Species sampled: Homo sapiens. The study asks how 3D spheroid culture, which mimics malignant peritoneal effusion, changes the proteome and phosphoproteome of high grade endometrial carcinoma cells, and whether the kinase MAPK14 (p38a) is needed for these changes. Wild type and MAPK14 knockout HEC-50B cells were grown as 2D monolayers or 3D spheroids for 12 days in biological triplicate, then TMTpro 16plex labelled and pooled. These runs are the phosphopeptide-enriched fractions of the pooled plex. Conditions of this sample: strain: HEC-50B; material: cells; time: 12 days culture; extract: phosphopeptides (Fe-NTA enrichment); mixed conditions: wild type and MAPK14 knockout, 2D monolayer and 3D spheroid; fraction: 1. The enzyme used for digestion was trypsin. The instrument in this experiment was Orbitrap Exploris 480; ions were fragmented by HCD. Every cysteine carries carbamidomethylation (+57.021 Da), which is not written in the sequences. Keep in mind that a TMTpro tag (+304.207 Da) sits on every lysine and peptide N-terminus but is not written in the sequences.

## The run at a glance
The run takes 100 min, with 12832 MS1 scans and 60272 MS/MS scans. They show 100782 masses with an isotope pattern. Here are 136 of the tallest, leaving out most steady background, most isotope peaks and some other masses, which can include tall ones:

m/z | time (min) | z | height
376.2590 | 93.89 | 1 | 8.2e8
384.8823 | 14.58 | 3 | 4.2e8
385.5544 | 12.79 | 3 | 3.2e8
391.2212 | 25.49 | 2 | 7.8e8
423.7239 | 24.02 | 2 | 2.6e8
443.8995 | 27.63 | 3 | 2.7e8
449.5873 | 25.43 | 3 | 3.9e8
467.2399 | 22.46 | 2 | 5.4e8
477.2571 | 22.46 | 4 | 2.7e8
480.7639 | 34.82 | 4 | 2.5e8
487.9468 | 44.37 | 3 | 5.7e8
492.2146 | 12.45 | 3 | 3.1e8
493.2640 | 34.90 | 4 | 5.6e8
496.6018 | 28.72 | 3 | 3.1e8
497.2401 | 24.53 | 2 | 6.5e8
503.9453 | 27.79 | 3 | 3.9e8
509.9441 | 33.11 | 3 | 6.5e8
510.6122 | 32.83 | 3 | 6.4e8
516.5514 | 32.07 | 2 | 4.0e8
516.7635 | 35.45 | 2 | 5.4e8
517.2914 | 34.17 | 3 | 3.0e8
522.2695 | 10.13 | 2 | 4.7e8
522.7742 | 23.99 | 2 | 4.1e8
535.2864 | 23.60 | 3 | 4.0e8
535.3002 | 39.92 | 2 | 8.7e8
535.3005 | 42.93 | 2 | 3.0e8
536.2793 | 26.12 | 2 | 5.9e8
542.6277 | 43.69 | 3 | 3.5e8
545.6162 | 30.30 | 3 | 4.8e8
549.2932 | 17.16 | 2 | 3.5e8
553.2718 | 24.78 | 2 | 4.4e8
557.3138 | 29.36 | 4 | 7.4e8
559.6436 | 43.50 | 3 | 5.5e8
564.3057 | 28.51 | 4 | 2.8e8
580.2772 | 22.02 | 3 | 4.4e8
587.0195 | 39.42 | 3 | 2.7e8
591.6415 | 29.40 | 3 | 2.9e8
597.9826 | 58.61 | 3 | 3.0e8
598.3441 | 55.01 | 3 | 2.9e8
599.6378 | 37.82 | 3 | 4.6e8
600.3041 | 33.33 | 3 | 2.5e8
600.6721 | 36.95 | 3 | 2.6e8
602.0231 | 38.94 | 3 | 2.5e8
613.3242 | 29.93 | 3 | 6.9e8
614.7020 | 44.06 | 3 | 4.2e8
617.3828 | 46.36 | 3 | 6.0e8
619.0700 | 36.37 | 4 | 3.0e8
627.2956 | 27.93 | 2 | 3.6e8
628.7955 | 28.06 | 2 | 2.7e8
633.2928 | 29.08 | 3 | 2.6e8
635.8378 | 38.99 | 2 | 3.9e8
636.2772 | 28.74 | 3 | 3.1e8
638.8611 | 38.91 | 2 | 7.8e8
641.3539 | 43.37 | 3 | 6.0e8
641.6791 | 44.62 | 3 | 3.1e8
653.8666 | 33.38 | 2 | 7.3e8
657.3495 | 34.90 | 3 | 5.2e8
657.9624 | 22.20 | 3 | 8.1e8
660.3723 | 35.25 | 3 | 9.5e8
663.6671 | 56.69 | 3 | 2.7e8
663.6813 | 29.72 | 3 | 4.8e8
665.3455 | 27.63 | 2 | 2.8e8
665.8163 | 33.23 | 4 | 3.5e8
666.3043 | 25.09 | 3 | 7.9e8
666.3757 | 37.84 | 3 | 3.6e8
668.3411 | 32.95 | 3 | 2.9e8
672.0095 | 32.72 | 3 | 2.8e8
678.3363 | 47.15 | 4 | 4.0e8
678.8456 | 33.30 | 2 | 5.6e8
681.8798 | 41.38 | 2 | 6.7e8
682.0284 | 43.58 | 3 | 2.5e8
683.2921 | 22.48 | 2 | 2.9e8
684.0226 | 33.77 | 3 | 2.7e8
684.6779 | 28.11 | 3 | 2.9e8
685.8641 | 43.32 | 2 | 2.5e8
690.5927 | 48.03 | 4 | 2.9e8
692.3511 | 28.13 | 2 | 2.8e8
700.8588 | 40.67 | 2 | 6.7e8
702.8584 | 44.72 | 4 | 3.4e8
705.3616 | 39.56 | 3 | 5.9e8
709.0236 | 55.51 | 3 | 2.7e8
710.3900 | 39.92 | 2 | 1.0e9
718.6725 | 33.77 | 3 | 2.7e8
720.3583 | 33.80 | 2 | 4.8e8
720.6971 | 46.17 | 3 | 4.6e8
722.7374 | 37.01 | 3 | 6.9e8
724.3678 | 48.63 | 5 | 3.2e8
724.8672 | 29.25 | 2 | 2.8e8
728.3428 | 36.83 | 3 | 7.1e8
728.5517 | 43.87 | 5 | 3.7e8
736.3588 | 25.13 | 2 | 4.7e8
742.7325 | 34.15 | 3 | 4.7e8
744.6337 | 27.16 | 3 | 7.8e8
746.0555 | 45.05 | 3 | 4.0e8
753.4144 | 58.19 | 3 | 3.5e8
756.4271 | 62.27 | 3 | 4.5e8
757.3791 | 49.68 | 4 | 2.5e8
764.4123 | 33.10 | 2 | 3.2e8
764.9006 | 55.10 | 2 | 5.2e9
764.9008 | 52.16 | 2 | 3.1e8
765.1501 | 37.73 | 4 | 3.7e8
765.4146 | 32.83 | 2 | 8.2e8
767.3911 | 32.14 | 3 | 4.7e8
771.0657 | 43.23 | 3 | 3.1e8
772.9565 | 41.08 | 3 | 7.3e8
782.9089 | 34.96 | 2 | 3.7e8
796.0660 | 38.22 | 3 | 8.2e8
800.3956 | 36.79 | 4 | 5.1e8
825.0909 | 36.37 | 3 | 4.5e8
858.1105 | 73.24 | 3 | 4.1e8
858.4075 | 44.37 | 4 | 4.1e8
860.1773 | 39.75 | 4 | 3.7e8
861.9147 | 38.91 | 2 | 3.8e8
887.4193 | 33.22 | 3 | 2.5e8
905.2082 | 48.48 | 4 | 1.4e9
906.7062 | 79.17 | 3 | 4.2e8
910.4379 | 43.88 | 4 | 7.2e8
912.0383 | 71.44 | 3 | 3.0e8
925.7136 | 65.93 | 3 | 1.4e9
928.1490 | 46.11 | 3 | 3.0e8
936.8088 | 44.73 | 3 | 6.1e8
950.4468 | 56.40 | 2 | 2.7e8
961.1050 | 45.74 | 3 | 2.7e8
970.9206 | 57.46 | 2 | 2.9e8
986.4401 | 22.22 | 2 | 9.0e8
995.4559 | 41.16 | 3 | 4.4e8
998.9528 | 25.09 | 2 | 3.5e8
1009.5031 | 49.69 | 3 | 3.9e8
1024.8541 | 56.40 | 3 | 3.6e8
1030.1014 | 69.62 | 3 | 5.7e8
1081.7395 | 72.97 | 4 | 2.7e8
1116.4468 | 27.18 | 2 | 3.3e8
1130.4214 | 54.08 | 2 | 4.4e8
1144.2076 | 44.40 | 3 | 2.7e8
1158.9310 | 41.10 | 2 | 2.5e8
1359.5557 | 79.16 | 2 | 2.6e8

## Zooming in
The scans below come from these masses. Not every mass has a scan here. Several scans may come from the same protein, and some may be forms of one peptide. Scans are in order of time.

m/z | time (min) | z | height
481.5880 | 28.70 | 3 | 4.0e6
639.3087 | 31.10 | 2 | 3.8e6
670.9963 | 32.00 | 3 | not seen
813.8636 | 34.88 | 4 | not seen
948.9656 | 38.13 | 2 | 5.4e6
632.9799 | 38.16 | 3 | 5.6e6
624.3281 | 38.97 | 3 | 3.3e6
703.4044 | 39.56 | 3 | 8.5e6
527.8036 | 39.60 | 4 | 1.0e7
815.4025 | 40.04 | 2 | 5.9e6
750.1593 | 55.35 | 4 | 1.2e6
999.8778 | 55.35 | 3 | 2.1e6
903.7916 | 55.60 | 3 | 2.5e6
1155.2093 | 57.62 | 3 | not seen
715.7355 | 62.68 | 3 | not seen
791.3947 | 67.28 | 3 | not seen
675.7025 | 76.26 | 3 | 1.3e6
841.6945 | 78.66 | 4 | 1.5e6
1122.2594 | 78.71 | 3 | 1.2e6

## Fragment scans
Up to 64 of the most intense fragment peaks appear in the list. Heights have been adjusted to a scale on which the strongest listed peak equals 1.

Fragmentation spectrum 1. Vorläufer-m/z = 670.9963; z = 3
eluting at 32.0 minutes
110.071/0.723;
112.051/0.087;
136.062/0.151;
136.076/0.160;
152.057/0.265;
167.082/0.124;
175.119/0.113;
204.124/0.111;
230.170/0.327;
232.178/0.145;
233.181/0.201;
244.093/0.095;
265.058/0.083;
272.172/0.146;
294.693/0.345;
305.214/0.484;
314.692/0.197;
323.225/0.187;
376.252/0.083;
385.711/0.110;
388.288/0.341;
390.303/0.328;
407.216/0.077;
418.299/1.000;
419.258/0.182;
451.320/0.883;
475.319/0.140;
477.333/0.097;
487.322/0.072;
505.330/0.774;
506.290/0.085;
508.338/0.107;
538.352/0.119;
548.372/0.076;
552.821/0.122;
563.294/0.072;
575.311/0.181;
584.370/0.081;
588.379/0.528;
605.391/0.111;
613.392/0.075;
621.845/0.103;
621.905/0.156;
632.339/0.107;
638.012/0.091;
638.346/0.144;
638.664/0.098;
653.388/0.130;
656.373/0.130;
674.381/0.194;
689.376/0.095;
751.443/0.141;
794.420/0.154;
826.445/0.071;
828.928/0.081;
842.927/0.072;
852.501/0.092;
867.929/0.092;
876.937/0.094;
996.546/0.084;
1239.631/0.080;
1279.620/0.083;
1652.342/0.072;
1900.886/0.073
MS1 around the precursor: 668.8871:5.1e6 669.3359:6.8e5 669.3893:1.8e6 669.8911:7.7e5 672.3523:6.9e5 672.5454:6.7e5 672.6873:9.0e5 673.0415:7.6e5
Sequence: NSS(+79.97)VNEGSTYHK
Conf.: 0.95
Labelled peaks: 110.071 (Imm-H) | 136.076 (Imm-Y) | 294.693 (y(2)²⁺) | 305.214 (whole tag) | 419.258 (b(1)) | 451.320 (y(1)) | 506.290 (b(2)) | 563.294 (y(7)²⁺) | 575.311 (b(3)-H3PO4) | 588.379 (y(2)) | 674.381 (b(4)-H3PO4) | 751.443 (y(3)) | 996.546 (y(6)) | 1239.631 (y(8))

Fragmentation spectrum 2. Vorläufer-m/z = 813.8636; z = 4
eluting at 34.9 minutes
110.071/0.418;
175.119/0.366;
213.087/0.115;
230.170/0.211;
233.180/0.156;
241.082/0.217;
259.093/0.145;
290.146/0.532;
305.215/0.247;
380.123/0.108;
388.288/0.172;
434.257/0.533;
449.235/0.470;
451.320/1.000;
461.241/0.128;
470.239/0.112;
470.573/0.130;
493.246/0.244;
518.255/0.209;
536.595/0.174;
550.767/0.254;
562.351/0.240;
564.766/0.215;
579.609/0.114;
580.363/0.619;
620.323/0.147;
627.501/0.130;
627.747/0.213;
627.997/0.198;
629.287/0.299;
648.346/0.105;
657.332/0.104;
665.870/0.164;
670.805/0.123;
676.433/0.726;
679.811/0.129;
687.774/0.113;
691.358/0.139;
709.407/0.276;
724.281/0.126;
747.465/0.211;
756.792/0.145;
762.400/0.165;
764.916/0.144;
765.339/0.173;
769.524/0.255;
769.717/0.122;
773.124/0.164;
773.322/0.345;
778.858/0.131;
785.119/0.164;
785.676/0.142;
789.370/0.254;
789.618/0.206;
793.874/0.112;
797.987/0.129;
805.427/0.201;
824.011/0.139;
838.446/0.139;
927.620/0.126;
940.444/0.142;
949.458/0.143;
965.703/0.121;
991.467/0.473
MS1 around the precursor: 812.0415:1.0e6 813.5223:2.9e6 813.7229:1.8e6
Sequence: EGEAAGGDHETES(+79.97)TSDKETDIDDR
Conf.: 0.40
Other possibilities: EGEAAGGDHETESTS(+79.97)DKETDIDDR (0.35); EGEAAGGDHETEST(+79.97)SDKETDIDDR (0.15); EGEAAGGDHET(+79.97)ESTSDKETDIDDR (0.10)
The site of the modification is ambiguous.
Labelled peaks (first sequence): 110.071 (Imm-H) | 175.119 (y(1)) | 290.146 (y(2)) | 305.215 (whole tag) | 434.257 (b(1)) | 518.255 (y(4)) | 564.766 (b(9)²⁺) | 620.323 (b(3)) | 629.287 (b(10)²⁺) | 648.346 (y(8)²⁺) | 670.805 (b(11)-H2O²⁺) | 679.811 (b(11)²⁺) | 691.358 (b(4)) | 762.400 (b(5)) | 789.370 (precursor-H3PO4⁴⁺) | 789.618 (precursor-H3PO4⁴⁺ M+1) | 949.458 (y(14)-H3PO4²⁺) | 991.467 (b(8))

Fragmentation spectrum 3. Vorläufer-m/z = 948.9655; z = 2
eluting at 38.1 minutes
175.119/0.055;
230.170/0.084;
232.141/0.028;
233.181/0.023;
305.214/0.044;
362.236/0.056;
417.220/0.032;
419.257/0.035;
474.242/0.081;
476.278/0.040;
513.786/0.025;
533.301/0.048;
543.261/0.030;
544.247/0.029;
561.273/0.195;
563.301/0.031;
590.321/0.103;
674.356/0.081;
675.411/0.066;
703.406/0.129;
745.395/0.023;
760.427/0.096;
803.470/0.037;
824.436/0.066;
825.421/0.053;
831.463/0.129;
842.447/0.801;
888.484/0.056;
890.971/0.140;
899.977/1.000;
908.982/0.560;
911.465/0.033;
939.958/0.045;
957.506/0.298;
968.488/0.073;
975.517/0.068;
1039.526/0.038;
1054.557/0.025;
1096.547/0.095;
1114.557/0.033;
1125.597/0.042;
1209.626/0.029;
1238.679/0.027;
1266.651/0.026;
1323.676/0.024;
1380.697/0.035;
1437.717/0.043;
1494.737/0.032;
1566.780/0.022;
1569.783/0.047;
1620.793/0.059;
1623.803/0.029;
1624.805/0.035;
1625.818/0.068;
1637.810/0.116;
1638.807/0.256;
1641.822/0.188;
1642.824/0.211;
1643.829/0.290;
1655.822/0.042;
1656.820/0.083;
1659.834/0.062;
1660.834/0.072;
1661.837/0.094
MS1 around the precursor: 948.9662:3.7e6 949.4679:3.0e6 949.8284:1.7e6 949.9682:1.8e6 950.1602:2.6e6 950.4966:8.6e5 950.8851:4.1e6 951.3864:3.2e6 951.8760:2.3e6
Sequence: GGGGGLGAGS(+79.97)PALSGGQGR
Conf.: 0.99
Labelled peaks: 175.119 (y(1)) | 232.141 (y(2)) | 305.214 (whole tag) | 362.236 (b(1)) | 417.220 (y(4)) | 419.257 (b(2)) | 474.242 (y(5)) | 476.278 (b(3)) | 533.301 (b(4)) | 543.261 (y(6)-H2O) | 544.247 (y(6)-NH3) | 561.273 (y(6)) | 590.321 (b(5)) | 674.356 (y(7)) | 675.411 (a(6)) | 703.406 (b(6)) | 745.395 (y(8)) | 760.427 (b(7)) | 803.470 (a(8)) | 824.436 (y(9)-H2O) | 825.421 (y(9)-NH3) | 831.463 (b(8)) | 842.447 (y(9)) | 888.484 (b(9)) | 899.977 (precursor-H3PO4²⁺) | 911.465 (y(10)-H3PO4) | 939.958 (precursor-H2O²⁺) | 957.506 (b(10)-H3PO4) | 968.488 (y(11)-H3PO4) | 1039.526 (y(12)-H3PO4) | 1054.557 (b(11)-H3PO4) | 1096.547 (y(13)-H3PO4) | 1125.597 (b(12)-H3PO4) | 1209.626 (y(14)-H3PO4) | 1238.679 (b(13)-H3PO4) | 1266.651 (y(15)-H3PO4) | 1323.676 (y(16)-H3PO4) | 1380.697 (y(17)-H3PO4) | 1437.717 (y(18)-H3PO4)

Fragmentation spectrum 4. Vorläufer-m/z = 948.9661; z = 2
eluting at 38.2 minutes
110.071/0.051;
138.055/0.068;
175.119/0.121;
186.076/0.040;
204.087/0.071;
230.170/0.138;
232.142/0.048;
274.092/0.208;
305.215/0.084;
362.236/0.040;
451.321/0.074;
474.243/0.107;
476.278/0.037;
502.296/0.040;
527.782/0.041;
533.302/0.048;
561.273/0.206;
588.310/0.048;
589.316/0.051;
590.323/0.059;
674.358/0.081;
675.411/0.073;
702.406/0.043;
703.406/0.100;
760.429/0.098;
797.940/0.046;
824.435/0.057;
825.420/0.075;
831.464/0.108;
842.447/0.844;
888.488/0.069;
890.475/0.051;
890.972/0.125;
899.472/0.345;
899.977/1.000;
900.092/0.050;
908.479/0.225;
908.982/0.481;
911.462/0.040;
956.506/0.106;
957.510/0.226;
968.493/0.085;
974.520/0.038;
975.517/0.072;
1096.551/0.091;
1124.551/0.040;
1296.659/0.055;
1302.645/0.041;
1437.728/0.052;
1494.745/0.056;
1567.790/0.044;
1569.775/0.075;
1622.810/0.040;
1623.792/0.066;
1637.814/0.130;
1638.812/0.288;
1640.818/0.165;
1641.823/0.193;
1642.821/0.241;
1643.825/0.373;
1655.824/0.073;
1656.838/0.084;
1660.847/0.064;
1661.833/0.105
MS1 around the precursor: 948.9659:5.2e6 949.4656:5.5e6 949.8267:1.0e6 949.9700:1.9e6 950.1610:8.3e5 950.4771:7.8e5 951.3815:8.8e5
Same precursor as scan 3 and at about the same time. Recurring here: scan 3's b(8), b(9), y(1), y(2), y(5), y(6), y(7) and y(9).
Sequence: GGGGGLGAGS(+79.97)PALSGGQGR
Conf.: 0.99
Labelled peaks: 175.119 (y(1)) | 232.142 (y(2)) | 305.215 (whole tag) | 362.236 (b(1)) | 474.243 (y(5)) | 476.278 (b(3)) | 533.302 (b(4)) | 561.273 (y(6)) | 590.323 (b(5)) | 674.358 (y(7)) | 675.411 (a(6)) | 703.406 (b(6)) | 760.429 (b(7)) | 824.435 (y(9)-H2O) | 825.420 (y(9)-NH3) | 831.464 (b(8)) | 842.447 (y(9)) | 888.488 (b(9)) | 899.977 (precursor-H3PO4²⁺) | 911.462 (y(10)-H3PO4) | 957.510 (b(10)-H3PO4) | 968.493 (y(11)-H3PO4) | 1096.551 (y(13)-H3PO4) | 1437.728 (y(18)-H3PO4)

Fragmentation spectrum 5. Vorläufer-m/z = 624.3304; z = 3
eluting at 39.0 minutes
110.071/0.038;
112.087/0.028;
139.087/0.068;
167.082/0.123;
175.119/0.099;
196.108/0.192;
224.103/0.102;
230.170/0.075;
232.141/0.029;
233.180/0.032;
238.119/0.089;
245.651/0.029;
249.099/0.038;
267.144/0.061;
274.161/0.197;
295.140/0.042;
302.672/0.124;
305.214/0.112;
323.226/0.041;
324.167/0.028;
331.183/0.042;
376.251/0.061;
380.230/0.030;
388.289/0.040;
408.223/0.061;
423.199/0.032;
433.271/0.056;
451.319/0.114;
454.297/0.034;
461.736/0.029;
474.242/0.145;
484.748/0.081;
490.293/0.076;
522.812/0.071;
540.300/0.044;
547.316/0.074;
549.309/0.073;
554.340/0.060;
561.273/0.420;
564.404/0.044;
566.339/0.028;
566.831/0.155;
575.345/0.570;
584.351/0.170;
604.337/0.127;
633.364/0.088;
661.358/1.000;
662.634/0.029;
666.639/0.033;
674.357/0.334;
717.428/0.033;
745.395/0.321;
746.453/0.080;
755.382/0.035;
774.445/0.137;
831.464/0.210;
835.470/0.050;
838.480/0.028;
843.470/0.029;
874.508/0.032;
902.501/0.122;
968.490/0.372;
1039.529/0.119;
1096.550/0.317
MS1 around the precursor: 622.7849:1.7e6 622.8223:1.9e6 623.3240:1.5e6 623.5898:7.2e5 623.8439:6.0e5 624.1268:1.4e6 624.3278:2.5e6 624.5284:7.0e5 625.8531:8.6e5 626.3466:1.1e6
Sequence: no peptide assigned

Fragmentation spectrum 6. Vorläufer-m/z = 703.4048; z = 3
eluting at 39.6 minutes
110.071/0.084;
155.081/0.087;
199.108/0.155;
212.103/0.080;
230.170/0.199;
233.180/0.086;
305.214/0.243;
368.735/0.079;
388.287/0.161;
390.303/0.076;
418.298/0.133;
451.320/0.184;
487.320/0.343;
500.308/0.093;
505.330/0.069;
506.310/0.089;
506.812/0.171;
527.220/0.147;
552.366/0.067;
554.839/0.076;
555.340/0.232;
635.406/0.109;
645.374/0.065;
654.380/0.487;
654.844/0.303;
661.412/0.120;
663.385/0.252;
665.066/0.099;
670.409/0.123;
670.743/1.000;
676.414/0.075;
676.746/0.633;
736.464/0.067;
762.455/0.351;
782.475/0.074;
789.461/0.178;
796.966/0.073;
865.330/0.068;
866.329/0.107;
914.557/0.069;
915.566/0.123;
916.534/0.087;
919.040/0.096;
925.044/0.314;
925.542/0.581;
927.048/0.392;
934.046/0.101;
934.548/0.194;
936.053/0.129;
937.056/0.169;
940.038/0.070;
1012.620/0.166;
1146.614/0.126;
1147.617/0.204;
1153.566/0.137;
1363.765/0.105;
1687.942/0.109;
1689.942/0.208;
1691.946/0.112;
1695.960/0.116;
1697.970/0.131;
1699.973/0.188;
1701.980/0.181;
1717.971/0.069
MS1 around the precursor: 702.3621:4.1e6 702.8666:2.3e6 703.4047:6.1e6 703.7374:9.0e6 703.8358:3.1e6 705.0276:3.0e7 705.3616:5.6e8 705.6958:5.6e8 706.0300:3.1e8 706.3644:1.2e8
Sequence: IS(+79.97)PKEEERK
Conf.: 0.98
Labelled peaks: 305.214 (whole tag) | 368.735 (y(3)²⁺) | 390.303 (a(1)) | 418.298 (b(1)) | 451.320 (y(1)) | 487.320 (b(2)-H3PO4) | 670.743 (precursor-H3PO4³⁺) | 736.464 (y(3)) | 762.455 (y(7)²⁺) | 796.966 (y(8)-H3PO4²⁺)

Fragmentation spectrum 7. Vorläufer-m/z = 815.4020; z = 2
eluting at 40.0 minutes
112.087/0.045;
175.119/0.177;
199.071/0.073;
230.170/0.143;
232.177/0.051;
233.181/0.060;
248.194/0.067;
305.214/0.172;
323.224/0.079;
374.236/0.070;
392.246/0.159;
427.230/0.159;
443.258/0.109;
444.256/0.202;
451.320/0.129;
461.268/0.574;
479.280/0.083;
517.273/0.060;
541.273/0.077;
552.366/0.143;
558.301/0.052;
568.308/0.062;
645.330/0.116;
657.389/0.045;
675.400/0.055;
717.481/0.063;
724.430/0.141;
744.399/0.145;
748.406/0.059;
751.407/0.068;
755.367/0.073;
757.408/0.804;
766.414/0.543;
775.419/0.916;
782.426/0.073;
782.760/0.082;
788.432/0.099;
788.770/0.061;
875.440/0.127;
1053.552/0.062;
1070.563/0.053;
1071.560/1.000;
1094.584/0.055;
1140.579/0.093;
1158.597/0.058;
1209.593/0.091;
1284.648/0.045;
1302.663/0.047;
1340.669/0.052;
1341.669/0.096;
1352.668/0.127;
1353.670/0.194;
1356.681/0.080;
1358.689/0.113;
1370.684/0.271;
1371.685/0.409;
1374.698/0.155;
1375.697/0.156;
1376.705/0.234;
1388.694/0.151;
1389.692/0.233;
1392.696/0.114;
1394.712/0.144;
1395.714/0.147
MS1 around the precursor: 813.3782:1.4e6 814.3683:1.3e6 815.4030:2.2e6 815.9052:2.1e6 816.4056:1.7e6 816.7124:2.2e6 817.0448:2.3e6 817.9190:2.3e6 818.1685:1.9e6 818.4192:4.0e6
Sequence: SS(+79.97)PVMVSNPATR
Conf.: 0.95
Labelled peaks: 112.087 (Imm-R-NH3) | 175.119 (y(1)) | 305.214 (whole tag) | 392.246 (b(1)) | 427.230 (y(4)-NH3) | 444.256 (y(4)) | 461.268 (b(2)-H3PO4) | 541.273 (y(5)-NH3) | 558.301 (y(5)) | 645.330 (y(6)) | 657.389 (b(4)-H3PO4) | 744.399 (y(7)) | 755.367 (b(4)) | 766.414 (precursor-H3PO4²⁺) | 788.432 (b(5)-H3PO4) | 875.440 (y(8)) | 1053.552 (y(10)-H2O) | 1071.560 (y(10)) | 1140.579 (y(11)-H3PO4)

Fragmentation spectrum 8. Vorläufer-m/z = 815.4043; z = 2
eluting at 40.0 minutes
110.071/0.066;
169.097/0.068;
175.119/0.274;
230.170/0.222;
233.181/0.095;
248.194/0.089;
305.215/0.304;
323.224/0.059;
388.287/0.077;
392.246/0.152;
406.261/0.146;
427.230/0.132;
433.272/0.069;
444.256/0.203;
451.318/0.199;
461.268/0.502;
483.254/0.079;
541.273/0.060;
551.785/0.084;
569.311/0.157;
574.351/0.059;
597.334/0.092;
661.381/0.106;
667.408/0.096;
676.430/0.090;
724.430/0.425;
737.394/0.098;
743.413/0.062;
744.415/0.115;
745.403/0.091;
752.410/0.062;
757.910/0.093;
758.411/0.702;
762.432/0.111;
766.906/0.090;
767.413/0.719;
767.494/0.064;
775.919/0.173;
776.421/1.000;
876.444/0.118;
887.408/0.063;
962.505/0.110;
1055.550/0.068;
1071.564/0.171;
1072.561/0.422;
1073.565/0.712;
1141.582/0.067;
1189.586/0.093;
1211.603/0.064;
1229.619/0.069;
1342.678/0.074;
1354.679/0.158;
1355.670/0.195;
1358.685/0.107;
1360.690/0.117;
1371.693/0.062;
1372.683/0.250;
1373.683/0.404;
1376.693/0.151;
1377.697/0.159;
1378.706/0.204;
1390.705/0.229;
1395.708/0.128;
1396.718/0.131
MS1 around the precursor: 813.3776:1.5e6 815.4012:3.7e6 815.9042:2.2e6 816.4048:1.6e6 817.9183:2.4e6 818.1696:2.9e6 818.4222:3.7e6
Same precursor as scan 7 and at about the same time. Recurring here: that scan's b(1), y(1), y(4) and y(10).
Sequence: SS(+79.97)PVMVSNPATR
Conf.: 0.75
Other possibilities: none of these (0.25)
Labelled peaks: 175.119 (y(1)) | 305.215 (whole tag) | 392.246 (b(1)) | 427.230 (y(4)-NH3) | 444.256 (y(4)) | 461.268 (b(2)-H3PO4) | 541.273 (y(5)-NH3) | 1071.564 (y(10))

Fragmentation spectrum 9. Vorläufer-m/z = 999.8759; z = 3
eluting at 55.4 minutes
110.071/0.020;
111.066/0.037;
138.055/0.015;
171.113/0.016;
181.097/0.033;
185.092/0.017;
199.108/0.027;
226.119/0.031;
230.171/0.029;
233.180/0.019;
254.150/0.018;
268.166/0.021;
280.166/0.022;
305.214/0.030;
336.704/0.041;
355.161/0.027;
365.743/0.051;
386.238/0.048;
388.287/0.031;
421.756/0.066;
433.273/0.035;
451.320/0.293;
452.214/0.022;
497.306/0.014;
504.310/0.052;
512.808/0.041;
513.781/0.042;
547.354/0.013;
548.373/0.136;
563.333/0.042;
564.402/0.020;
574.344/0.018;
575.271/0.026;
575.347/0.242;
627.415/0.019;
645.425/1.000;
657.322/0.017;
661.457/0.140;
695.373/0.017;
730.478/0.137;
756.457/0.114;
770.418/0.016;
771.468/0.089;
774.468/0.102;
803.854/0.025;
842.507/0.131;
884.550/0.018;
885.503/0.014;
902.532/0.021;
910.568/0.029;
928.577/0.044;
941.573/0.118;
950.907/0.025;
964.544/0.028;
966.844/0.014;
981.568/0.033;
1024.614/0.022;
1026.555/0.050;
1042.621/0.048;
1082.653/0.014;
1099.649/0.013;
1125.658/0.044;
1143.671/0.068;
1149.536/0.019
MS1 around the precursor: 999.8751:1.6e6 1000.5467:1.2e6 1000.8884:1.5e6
Sequence: QAAPVAVTTPTVSSGQATPTS(+79.97)PIK
Conf.: 0.98
Labelled peaks: 171.113 (int(VA)) | 181.097 (int(TP-H2O)) | 199.108 (int(TP)) | 268.166 (int(APV)) | 305.214 (whole tag) | 365.743 (y(4)-H3PO4²⁺) | 433.273 (b(1)) | 451.320 (y(1)) | 504.310 (b(2)) | 513.781 (y(6)²⁺) | 547.354 (a(3)) | 564.402 (y(2)) | 575.347 (b(3)) | 661.457 (y(3)) | 730.478 (y(4)-H3PO4) | 771.468 (b(5)) | 842.507 (b(6)) | 928.577 (y(6)-H3PO4) | 941.573 (b(7)) | 1024.614 (b(8)-H2O) | 1026.555 (y(6)) | 1042.621 (b(8)) | 1125.658 (b(9)-H2O) | 1143.671 (b(9))

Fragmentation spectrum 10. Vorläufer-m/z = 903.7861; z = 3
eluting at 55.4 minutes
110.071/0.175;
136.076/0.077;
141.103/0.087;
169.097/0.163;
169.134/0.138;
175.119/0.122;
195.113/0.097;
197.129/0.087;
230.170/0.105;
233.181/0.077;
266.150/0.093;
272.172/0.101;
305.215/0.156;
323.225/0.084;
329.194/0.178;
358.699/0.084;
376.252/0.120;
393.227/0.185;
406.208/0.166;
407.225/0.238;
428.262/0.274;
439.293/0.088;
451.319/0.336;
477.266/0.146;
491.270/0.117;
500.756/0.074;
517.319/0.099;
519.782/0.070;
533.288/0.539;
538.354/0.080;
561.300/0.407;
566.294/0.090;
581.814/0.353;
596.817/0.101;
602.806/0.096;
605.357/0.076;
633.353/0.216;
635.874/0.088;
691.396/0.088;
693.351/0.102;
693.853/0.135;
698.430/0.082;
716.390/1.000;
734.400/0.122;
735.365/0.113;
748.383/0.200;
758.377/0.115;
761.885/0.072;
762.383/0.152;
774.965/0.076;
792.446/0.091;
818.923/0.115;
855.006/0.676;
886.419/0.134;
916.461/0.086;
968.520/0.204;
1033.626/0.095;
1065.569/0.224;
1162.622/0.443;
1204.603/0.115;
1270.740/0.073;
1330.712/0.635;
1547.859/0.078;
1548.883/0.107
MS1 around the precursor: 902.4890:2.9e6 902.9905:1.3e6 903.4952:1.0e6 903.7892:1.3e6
Sequence: GDGVT(+79.97)PPAGTAAPAPPPLSQDVPGR
Conf.: 0.90
Labelled peaks: 141.103 (int(PA-CO)) | 169.097 (int(PA)) | 169.134 (int(VP-CO)) | 175.119 (y(1)) | 195.113 (int(PP)) | 197.129 (int(VP)) | 266.150 (int(PPA)) | 305.215 (whole tag) | 329.194 (y(3)) | 428.262 (y(4)) | 477.266 (b(2)) | 533.288 (y(10)²⁺) | 581.814 (y(11)²⁺) | 605.357 (a(4)) | 633.353 (b(4)) | 716.390 (b(5)-H3PO4) | 758.377 (y(7)) | 968.520 (y(9)) | 1065.569 (y(10)) | 1162.622 (y(11)) | 1330.712 (y(13))

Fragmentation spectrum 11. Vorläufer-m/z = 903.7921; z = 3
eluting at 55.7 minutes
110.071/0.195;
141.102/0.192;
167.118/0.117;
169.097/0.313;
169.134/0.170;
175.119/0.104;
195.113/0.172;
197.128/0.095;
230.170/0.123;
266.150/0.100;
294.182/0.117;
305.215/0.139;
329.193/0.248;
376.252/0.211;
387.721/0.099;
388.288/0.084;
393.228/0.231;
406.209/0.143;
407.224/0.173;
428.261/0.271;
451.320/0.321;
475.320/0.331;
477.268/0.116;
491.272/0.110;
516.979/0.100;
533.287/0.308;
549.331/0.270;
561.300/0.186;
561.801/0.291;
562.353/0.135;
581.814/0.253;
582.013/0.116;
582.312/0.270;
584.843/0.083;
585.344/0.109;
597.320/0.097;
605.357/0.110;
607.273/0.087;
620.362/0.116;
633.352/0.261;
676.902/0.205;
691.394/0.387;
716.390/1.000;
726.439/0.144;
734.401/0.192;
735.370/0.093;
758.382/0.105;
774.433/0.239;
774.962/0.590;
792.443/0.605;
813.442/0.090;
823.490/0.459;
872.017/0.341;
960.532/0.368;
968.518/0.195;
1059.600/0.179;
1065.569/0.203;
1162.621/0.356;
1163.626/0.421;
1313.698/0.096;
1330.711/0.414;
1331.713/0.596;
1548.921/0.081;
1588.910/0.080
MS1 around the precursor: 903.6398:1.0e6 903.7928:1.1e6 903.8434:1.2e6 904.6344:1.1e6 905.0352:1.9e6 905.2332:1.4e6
The same precursor as scan 10 and at about the same time. Recurring here: scan 10's y(4), y(7), y(9), y(10), y(10)²⁺, y(11), y(11)²⁺ and y(13).
Sequence: GDGVT(+79.97)PPAGTAAPAPPPLSQDVPGR
Conf.: 0.95
Labelled peaks: 175.119 (y(1)) | 266.150 (int(PPA)) | 305.215 (whole tag) | 329.193 (y(3)) | 428.261 (y(4)) | 533.287 (y(10)²⁺) | 581.814 (y(11)²⁺) | 582.312 (y(11)²⁺ M+1) | 605.357 (a(4)) | 633.352 (b(4)) | 716.390 (b(5)-H3PO4) | 758.382 (y(7)) | 813.442 (b(6)-H3PO4) | 968.518 (y(9)) | 1065.569 (y(10)) | 1162.621 (y(11)) | 1163.626 (y(11) M+1) | 1330.711 (y(13)) | 1331.713 (y(13) M+1)

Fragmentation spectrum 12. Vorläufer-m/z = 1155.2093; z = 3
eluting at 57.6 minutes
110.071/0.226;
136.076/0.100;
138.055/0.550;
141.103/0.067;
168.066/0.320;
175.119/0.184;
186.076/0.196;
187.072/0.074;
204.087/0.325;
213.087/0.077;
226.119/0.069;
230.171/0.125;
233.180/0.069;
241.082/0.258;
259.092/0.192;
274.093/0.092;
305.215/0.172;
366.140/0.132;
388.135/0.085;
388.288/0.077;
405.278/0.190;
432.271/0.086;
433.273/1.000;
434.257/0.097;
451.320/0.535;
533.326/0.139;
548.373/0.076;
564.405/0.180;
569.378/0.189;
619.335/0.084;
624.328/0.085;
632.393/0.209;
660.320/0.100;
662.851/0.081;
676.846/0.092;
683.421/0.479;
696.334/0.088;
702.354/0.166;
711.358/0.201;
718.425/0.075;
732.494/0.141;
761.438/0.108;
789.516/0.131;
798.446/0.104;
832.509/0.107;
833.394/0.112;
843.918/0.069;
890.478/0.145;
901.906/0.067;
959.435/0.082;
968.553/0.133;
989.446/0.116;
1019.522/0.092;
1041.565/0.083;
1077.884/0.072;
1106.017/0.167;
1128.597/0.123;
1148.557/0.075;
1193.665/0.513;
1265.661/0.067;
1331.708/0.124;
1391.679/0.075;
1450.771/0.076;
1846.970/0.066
Sequence: QPPGTQQSHSS(+79.97)PGEITSS(+79.97)PQGLDNPALLR
Conf.: 0.80
Other possibilities: QPPGTQQSHSS(+79.97)PGEITS(+79.97)SPQGLDNPALLR (0.10)
The site of the modification is ambiguous.
Labelled peaks (first sequence): 110.071 (Imm-H) | 175.119 (y(1)) | 305.215 (whole tag) | 405.278 (a(1)) | 433.273 (b(1)) | 569.378 (y(5)) | 624.328 (b(9)-H2O²⁺) | 676.846 (b(10)²⁺) | 683.421 (y(6)) | 711.358 (b(11)-H3PO4²⁺) | 798.446 (y(7)) | 901.906 (b(14)²⁺) | 968.553 (y(9)) | 1041.565 (b(7)) | 1128.597 (b(8)) | 1193.665 (y(11)) | 1265.661 (b(9)) | 1450.771 (y(14)-H3PO4) | 1846.970 (y(18)-H3PO4)

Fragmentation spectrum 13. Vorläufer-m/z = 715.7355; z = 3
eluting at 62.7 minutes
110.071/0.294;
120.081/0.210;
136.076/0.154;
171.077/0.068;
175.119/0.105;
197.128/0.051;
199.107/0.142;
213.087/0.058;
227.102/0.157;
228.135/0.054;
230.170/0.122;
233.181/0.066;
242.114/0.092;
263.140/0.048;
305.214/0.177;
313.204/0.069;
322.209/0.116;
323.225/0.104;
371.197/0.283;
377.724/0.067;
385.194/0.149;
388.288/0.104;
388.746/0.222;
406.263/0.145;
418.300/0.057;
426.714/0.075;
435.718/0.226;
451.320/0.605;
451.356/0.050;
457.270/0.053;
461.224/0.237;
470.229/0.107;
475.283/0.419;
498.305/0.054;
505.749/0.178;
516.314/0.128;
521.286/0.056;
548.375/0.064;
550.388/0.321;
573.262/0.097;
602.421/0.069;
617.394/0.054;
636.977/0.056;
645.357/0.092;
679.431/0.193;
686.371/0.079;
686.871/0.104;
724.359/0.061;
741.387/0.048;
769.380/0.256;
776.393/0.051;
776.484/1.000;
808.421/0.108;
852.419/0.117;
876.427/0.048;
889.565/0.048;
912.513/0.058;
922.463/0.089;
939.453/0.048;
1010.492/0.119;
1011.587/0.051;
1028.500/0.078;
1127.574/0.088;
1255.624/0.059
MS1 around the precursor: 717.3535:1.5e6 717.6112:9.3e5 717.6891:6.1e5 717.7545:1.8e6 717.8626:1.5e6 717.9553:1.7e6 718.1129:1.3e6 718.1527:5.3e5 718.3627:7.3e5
Sequence: ST(+79.97)PVTSAVQIPEVK isolated at M+1
Conf.: 0.75
Other possibilities: S(+79.97)TPVTSAVQIPEVK isolated at M+1 (0.25)
The site of the modification is ambiguous.
Labelled peaks (first sequence): 197.128 (int(PV)) | 199.107 (int(PE-CO)) | 227.102 (int(PE)) | 228.135 (int(VQ)) | 305.214 (whole tag) | 388.746 (y(4)²⁺) | 451.320 (y(1)) | 475.283 (b(2)-H3PO4) | 550.388 (y(2)) | 573.262 (b(2)) | 679.431 (y(3)) | 741.387 (a(4)) | 769.380 (b(4)) | 776.484 (y(4)) | 852.419 (b(5)-H2O) | 889.565 (y(5)) | 939.453 (b(6)-H2O) | 1010.492 (b(7)-H2O) | 1028.500 (b(7)) | 1127.574 (b(8)) | 1255.624 (b(9))

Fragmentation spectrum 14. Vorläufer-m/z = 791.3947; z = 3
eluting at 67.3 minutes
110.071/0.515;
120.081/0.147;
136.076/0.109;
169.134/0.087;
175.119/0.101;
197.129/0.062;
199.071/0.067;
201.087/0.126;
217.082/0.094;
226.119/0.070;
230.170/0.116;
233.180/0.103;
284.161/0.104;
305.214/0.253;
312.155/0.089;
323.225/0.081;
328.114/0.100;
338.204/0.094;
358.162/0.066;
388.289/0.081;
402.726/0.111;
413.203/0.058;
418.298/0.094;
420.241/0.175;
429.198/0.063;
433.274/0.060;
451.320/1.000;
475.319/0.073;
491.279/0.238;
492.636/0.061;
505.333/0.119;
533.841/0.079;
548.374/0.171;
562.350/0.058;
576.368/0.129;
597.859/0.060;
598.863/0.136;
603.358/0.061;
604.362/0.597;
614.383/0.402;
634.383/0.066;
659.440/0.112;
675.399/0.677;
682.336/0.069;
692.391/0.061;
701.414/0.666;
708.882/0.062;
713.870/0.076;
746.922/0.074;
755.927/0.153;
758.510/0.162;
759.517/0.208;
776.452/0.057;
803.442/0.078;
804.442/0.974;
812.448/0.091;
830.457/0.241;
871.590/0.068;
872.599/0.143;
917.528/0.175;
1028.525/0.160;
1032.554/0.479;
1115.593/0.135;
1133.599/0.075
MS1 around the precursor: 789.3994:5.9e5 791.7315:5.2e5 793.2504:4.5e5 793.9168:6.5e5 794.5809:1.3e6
Sequence: DAIAELDTLS(+79.97)EESYK
Conf.: 0.99
Labelled peaks: 136.076 (Imm-Y) | 199.071 (int(DT-H2O)) | 201.087 (int(AE)) | 217.082 (int(DT)) | 305.214 (whole tag) | 358.162 (int(ELD)) | 420.241 (b(1)) | 429.198 (int(AELD)) | 451.320 (y(1)) | 491.279 (b(2)) | 576.368 (a(3)) | 604.362 (b(3)) | 614.383 (y(2)) | 675.399 (b(4)) | 701.414 (y(3)) | 776.452 (a(5)) | 804.442 (b(5)) | 812.448 (y(4)-H2O) | 830.457 (y(4)) | 917.528 (b(6)) | 1028.525 (y(6)-H3PO4) | 1032.554 (b(7)) | 1115.593 (b(8)-H2O) | 1133.599 (b(8))

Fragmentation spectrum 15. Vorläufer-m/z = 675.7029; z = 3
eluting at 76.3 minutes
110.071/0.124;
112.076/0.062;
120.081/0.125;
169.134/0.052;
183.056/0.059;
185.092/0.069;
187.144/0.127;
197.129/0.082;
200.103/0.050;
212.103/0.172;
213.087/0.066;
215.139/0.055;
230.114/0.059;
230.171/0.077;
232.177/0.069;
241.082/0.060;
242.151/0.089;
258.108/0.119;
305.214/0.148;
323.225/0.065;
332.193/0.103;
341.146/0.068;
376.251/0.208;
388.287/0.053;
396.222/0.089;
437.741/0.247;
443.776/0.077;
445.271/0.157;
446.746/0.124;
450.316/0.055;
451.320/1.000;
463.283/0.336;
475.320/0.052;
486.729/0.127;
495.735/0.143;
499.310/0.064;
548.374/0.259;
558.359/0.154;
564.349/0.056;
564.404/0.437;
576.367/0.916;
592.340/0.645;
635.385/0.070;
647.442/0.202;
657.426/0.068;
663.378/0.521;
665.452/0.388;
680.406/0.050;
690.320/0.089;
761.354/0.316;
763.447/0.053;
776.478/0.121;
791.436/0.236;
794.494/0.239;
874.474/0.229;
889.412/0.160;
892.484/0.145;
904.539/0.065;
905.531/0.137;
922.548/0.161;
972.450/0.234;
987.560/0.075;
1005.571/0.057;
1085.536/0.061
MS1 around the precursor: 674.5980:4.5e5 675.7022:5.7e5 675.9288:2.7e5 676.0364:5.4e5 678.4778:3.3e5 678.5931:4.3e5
Sequence: AS(+79.97)FAQTLQETLK
Conf.: 0.99
Labelled peaks: 120.081 (Imm-F) | 187.144 (int(TL-CO)) | 197.129 (int(TL-H2O)) | 200.103 (int(AQ)) | 212.103 (int(QT-H2O)) | 215.139 (int(TL)) | 230.114 (int(QT)) | 242.151 (int(LQ)) | 258.108 (int(QE)) | 305.214 (whole tag) | 376.251 (b(1)) | 445.271 (b(2)-H3PO4) | 451.320 (y(1)) | 564.404 (y(2)) | 592.340 (b(3)-H3PO4) | 647.442 (y(3)-H2O) | 663.378 (b(4)-H3PO4) | 665.452 (y(3)) | 690.320 (b(3)) | 761.354 (b(4)) | 776.478 (y(4)-H2O) | 791.436 (b(5)-H3PO4) | 794.494 (y(4)) | 889.412 (b(5)) | 892.484 (b(6)-H3PO4) | 904.539 (y(5)-H2O) | 905.531 (y(5)-NH3) | 922.548 (y(5)) | 972.450 (b(6)-H2O) | 1005.571 (b(7)-H3PO4) | 1085.536 (b(7)-H2O)

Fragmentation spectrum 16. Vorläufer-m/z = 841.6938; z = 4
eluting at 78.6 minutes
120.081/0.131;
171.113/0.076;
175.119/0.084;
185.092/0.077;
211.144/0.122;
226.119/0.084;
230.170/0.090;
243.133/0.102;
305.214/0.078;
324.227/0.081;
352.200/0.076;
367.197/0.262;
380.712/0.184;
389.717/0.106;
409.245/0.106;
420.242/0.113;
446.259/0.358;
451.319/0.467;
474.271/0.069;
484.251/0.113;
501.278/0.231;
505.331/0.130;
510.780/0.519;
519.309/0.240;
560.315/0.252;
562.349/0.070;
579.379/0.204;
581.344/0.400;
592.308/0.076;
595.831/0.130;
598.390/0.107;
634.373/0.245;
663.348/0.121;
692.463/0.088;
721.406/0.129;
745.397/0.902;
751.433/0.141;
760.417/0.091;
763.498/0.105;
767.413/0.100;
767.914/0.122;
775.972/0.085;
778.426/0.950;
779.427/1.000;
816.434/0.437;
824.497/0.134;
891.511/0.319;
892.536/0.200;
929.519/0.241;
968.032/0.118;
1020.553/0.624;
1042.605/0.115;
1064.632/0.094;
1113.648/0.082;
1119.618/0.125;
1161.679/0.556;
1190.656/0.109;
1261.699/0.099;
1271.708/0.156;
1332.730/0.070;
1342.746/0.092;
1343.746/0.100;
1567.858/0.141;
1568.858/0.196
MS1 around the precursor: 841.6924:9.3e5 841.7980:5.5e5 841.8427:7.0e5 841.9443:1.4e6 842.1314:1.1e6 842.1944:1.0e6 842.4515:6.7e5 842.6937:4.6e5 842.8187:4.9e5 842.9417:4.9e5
Sequence: TVESGLEVAAAPSVT(+79.97)PQAGTALLAPFPTQR
Conf.: 0.55
Other possibilities: TVESGLEVAAAPS(+79.97)VTPQAGTALLAPFPTQR (0.40)
The site of the modification is ambiguous.
Labelled peaks (first sequence): 120.081 (Imm-F) | 171.113 (int(GL)) | 175.119 (y(1)) | 185.092 (int(PS)) | 226.119 (int(PQ)) | 243.133 (int(LE)) | 305.214 (whole tag) | 484.251 (y(4)-NH3) | 501.278 (y(4)) | 505.331 (b(2)) | 634.373 (b(3)) | 721.406 (b(4)) | 745.397 (y(6)) | 760.417 (b(5)-H2O) | 778.426 (b(5)) | 816.434 (y(7)) | 891.511 (b(6)) | 929.519 (y(8)) | 1020.553 (b(7)) | 1042.605 (y(9)) | 1113.648 (y(10)) | 1119.618 (b(8)) | 1190.656 (b(9)) | 1261.699 (b(10)) | 1271.708 (y(12)) | 1332.730 (b(11)) | 1342.746 (y(13)) | 1343.746 (y(13) M+1) | 1567.858 (y(15)) | 1568.858 (y(15) M+1)

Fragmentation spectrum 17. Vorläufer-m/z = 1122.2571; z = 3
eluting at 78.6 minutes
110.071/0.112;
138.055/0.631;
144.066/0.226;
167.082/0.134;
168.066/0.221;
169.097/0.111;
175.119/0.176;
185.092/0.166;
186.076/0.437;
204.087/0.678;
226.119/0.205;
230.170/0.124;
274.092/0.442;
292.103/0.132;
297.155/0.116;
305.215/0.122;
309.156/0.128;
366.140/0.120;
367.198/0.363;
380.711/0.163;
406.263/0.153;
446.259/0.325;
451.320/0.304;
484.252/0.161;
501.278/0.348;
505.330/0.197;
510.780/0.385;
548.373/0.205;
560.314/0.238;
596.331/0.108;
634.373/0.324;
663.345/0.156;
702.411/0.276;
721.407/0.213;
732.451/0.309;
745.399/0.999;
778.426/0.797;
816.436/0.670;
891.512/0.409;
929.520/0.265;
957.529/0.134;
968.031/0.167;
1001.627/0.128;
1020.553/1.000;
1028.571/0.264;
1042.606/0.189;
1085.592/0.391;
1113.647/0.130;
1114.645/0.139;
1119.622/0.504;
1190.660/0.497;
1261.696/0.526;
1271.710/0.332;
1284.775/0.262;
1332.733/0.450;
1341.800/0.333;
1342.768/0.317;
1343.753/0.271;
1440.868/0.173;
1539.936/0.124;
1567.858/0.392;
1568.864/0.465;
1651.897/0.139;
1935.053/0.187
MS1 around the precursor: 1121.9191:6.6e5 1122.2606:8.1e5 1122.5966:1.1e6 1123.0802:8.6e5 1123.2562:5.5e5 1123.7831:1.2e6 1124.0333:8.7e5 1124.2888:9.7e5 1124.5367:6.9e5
Sequence: TVESGLEVAAAPSVT(+79.97)PQAGTALLAPFPTQR isolated at M+1
Conf.: 0.65
Other possibilities: TVESGLEVAAAPS(+79.97)VTPQAGTALLAPFPTQR isolated at M+1 (0.30)
The site of the modification is ambiguous.
Labelled peaks (first sequence): 167.082 (int(PS-H2O)) | 169.097 (int(AP)) | 175.119 (y(1)) | 185.092 (int(PS)) | 226.119 (int(PQ)) | 297.155 (int(PQA)) | 305.215 (whole tag) | 406.263 (b(1)) | 484.252 (y(4)-NH3) | 501.278 (y(4)) | 505.330 (b(2)) | 634.373 (b(3)) | 721.407 (b(4)) | 745.399 (y(6)) | 778.426 (b(5)) | 816.436 (y(7)) | 891.512 (b(6)) | 929.520 (y(8)) | 1020.553 (b(7)) | 1042.606 (y(9)) | 1113.647 (y(10)) | 1114.645 (y(10) M+1) | 1119.622 (b(8)) | 1190.660 (b(9)) | 1261.696 (b(10)) | 1271.710 (y(12)) | 1332.733 (b(11)) | 1567.858 (y(15)) | 1568.864 (y(15) M+1)

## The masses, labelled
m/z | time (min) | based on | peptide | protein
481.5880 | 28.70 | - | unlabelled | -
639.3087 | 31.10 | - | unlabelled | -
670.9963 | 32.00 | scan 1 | NSS(+79.97)VNEGSTYHK | PPP1R12A
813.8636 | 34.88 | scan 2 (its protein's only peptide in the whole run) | EGEAAGGDHETES(+79.97)TSDKETDIDDR (site uncertain) | CDS1 (rests on one peptide)
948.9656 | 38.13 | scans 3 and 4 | GGGGGLGAGS(+79.97)PALSGGQGR | RAB12
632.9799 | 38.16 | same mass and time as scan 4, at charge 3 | GGGGGLGAGS(+79.97)PALSGGQGR | RAB12
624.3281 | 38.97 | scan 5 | unlabelled | -
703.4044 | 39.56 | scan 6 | IS(+79.97)PKEEERK | PPP1R12A
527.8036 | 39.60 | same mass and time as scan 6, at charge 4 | IS(+79.97)PKEEERK | PPP1R12A
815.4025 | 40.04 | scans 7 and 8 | SS(+79.97)PVMVSNPATR | HCFC1
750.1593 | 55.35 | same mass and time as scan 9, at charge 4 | QAAPVAVTTPTVSSGQATPTS(+79.97)PIK | PPP1R12A
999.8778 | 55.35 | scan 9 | QAAPVAVTTPTVSSGQATPTS(+79.97)PIK | PPP1R12A
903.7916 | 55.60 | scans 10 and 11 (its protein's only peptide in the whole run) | GDGVT(+79.97)PPAGTAAPAPPPLSQDVPGR | EHMT2 (rests on one peptide)
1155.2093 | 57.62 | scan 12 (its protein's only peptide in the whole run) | QPPGTQQSHSS(+79.97)PGEITSS(+79.97)PQGLDNPALLR (site uncertain) | DDI2 (rests on one peptide)
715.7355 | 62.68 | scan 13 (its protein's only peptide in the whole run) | ST(+79.97)PVTSAVQIPEVK isolated at M+1 (site uncertain) | ZFR (rests on one peptide)
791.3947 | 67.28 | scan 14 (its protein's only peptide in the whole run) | DAIAELDTLS(+79.97)EESYK | YWHAE (rests on one peptide)
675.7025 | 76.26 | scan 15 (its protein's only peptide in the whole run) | AS(+79.97)FAQTLQETLK | EEPD1 (rests on one peptide)
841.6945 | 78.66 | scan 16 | TVESGLEVAAAPSVT(+79.97)PQAGTALLAPFPTQR (site uncertain) | HCFC1
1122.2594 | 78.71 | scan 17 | TVESGLEVAAAPSVT(+79.97)PQAGTALLAPFPTQR isolated at M+1 (site uncertain) | HCFC1

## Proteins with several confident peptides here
- Scans 1, 6 and 9: 3 peptides of Protein phosphatase 1 regulatory subunit 12A (PPP1R12A, O14974). These scans cover residues 389-412, 421-429 and 540-551 of its 1030 residues.
- Scans 7, 16 and 17: 2 peptides of Host cell factor 1 (HCFC1, P51610). These scans cover residues 597-608 and 1386-1415 of its 2035 residues. Scan 8 may belong here too.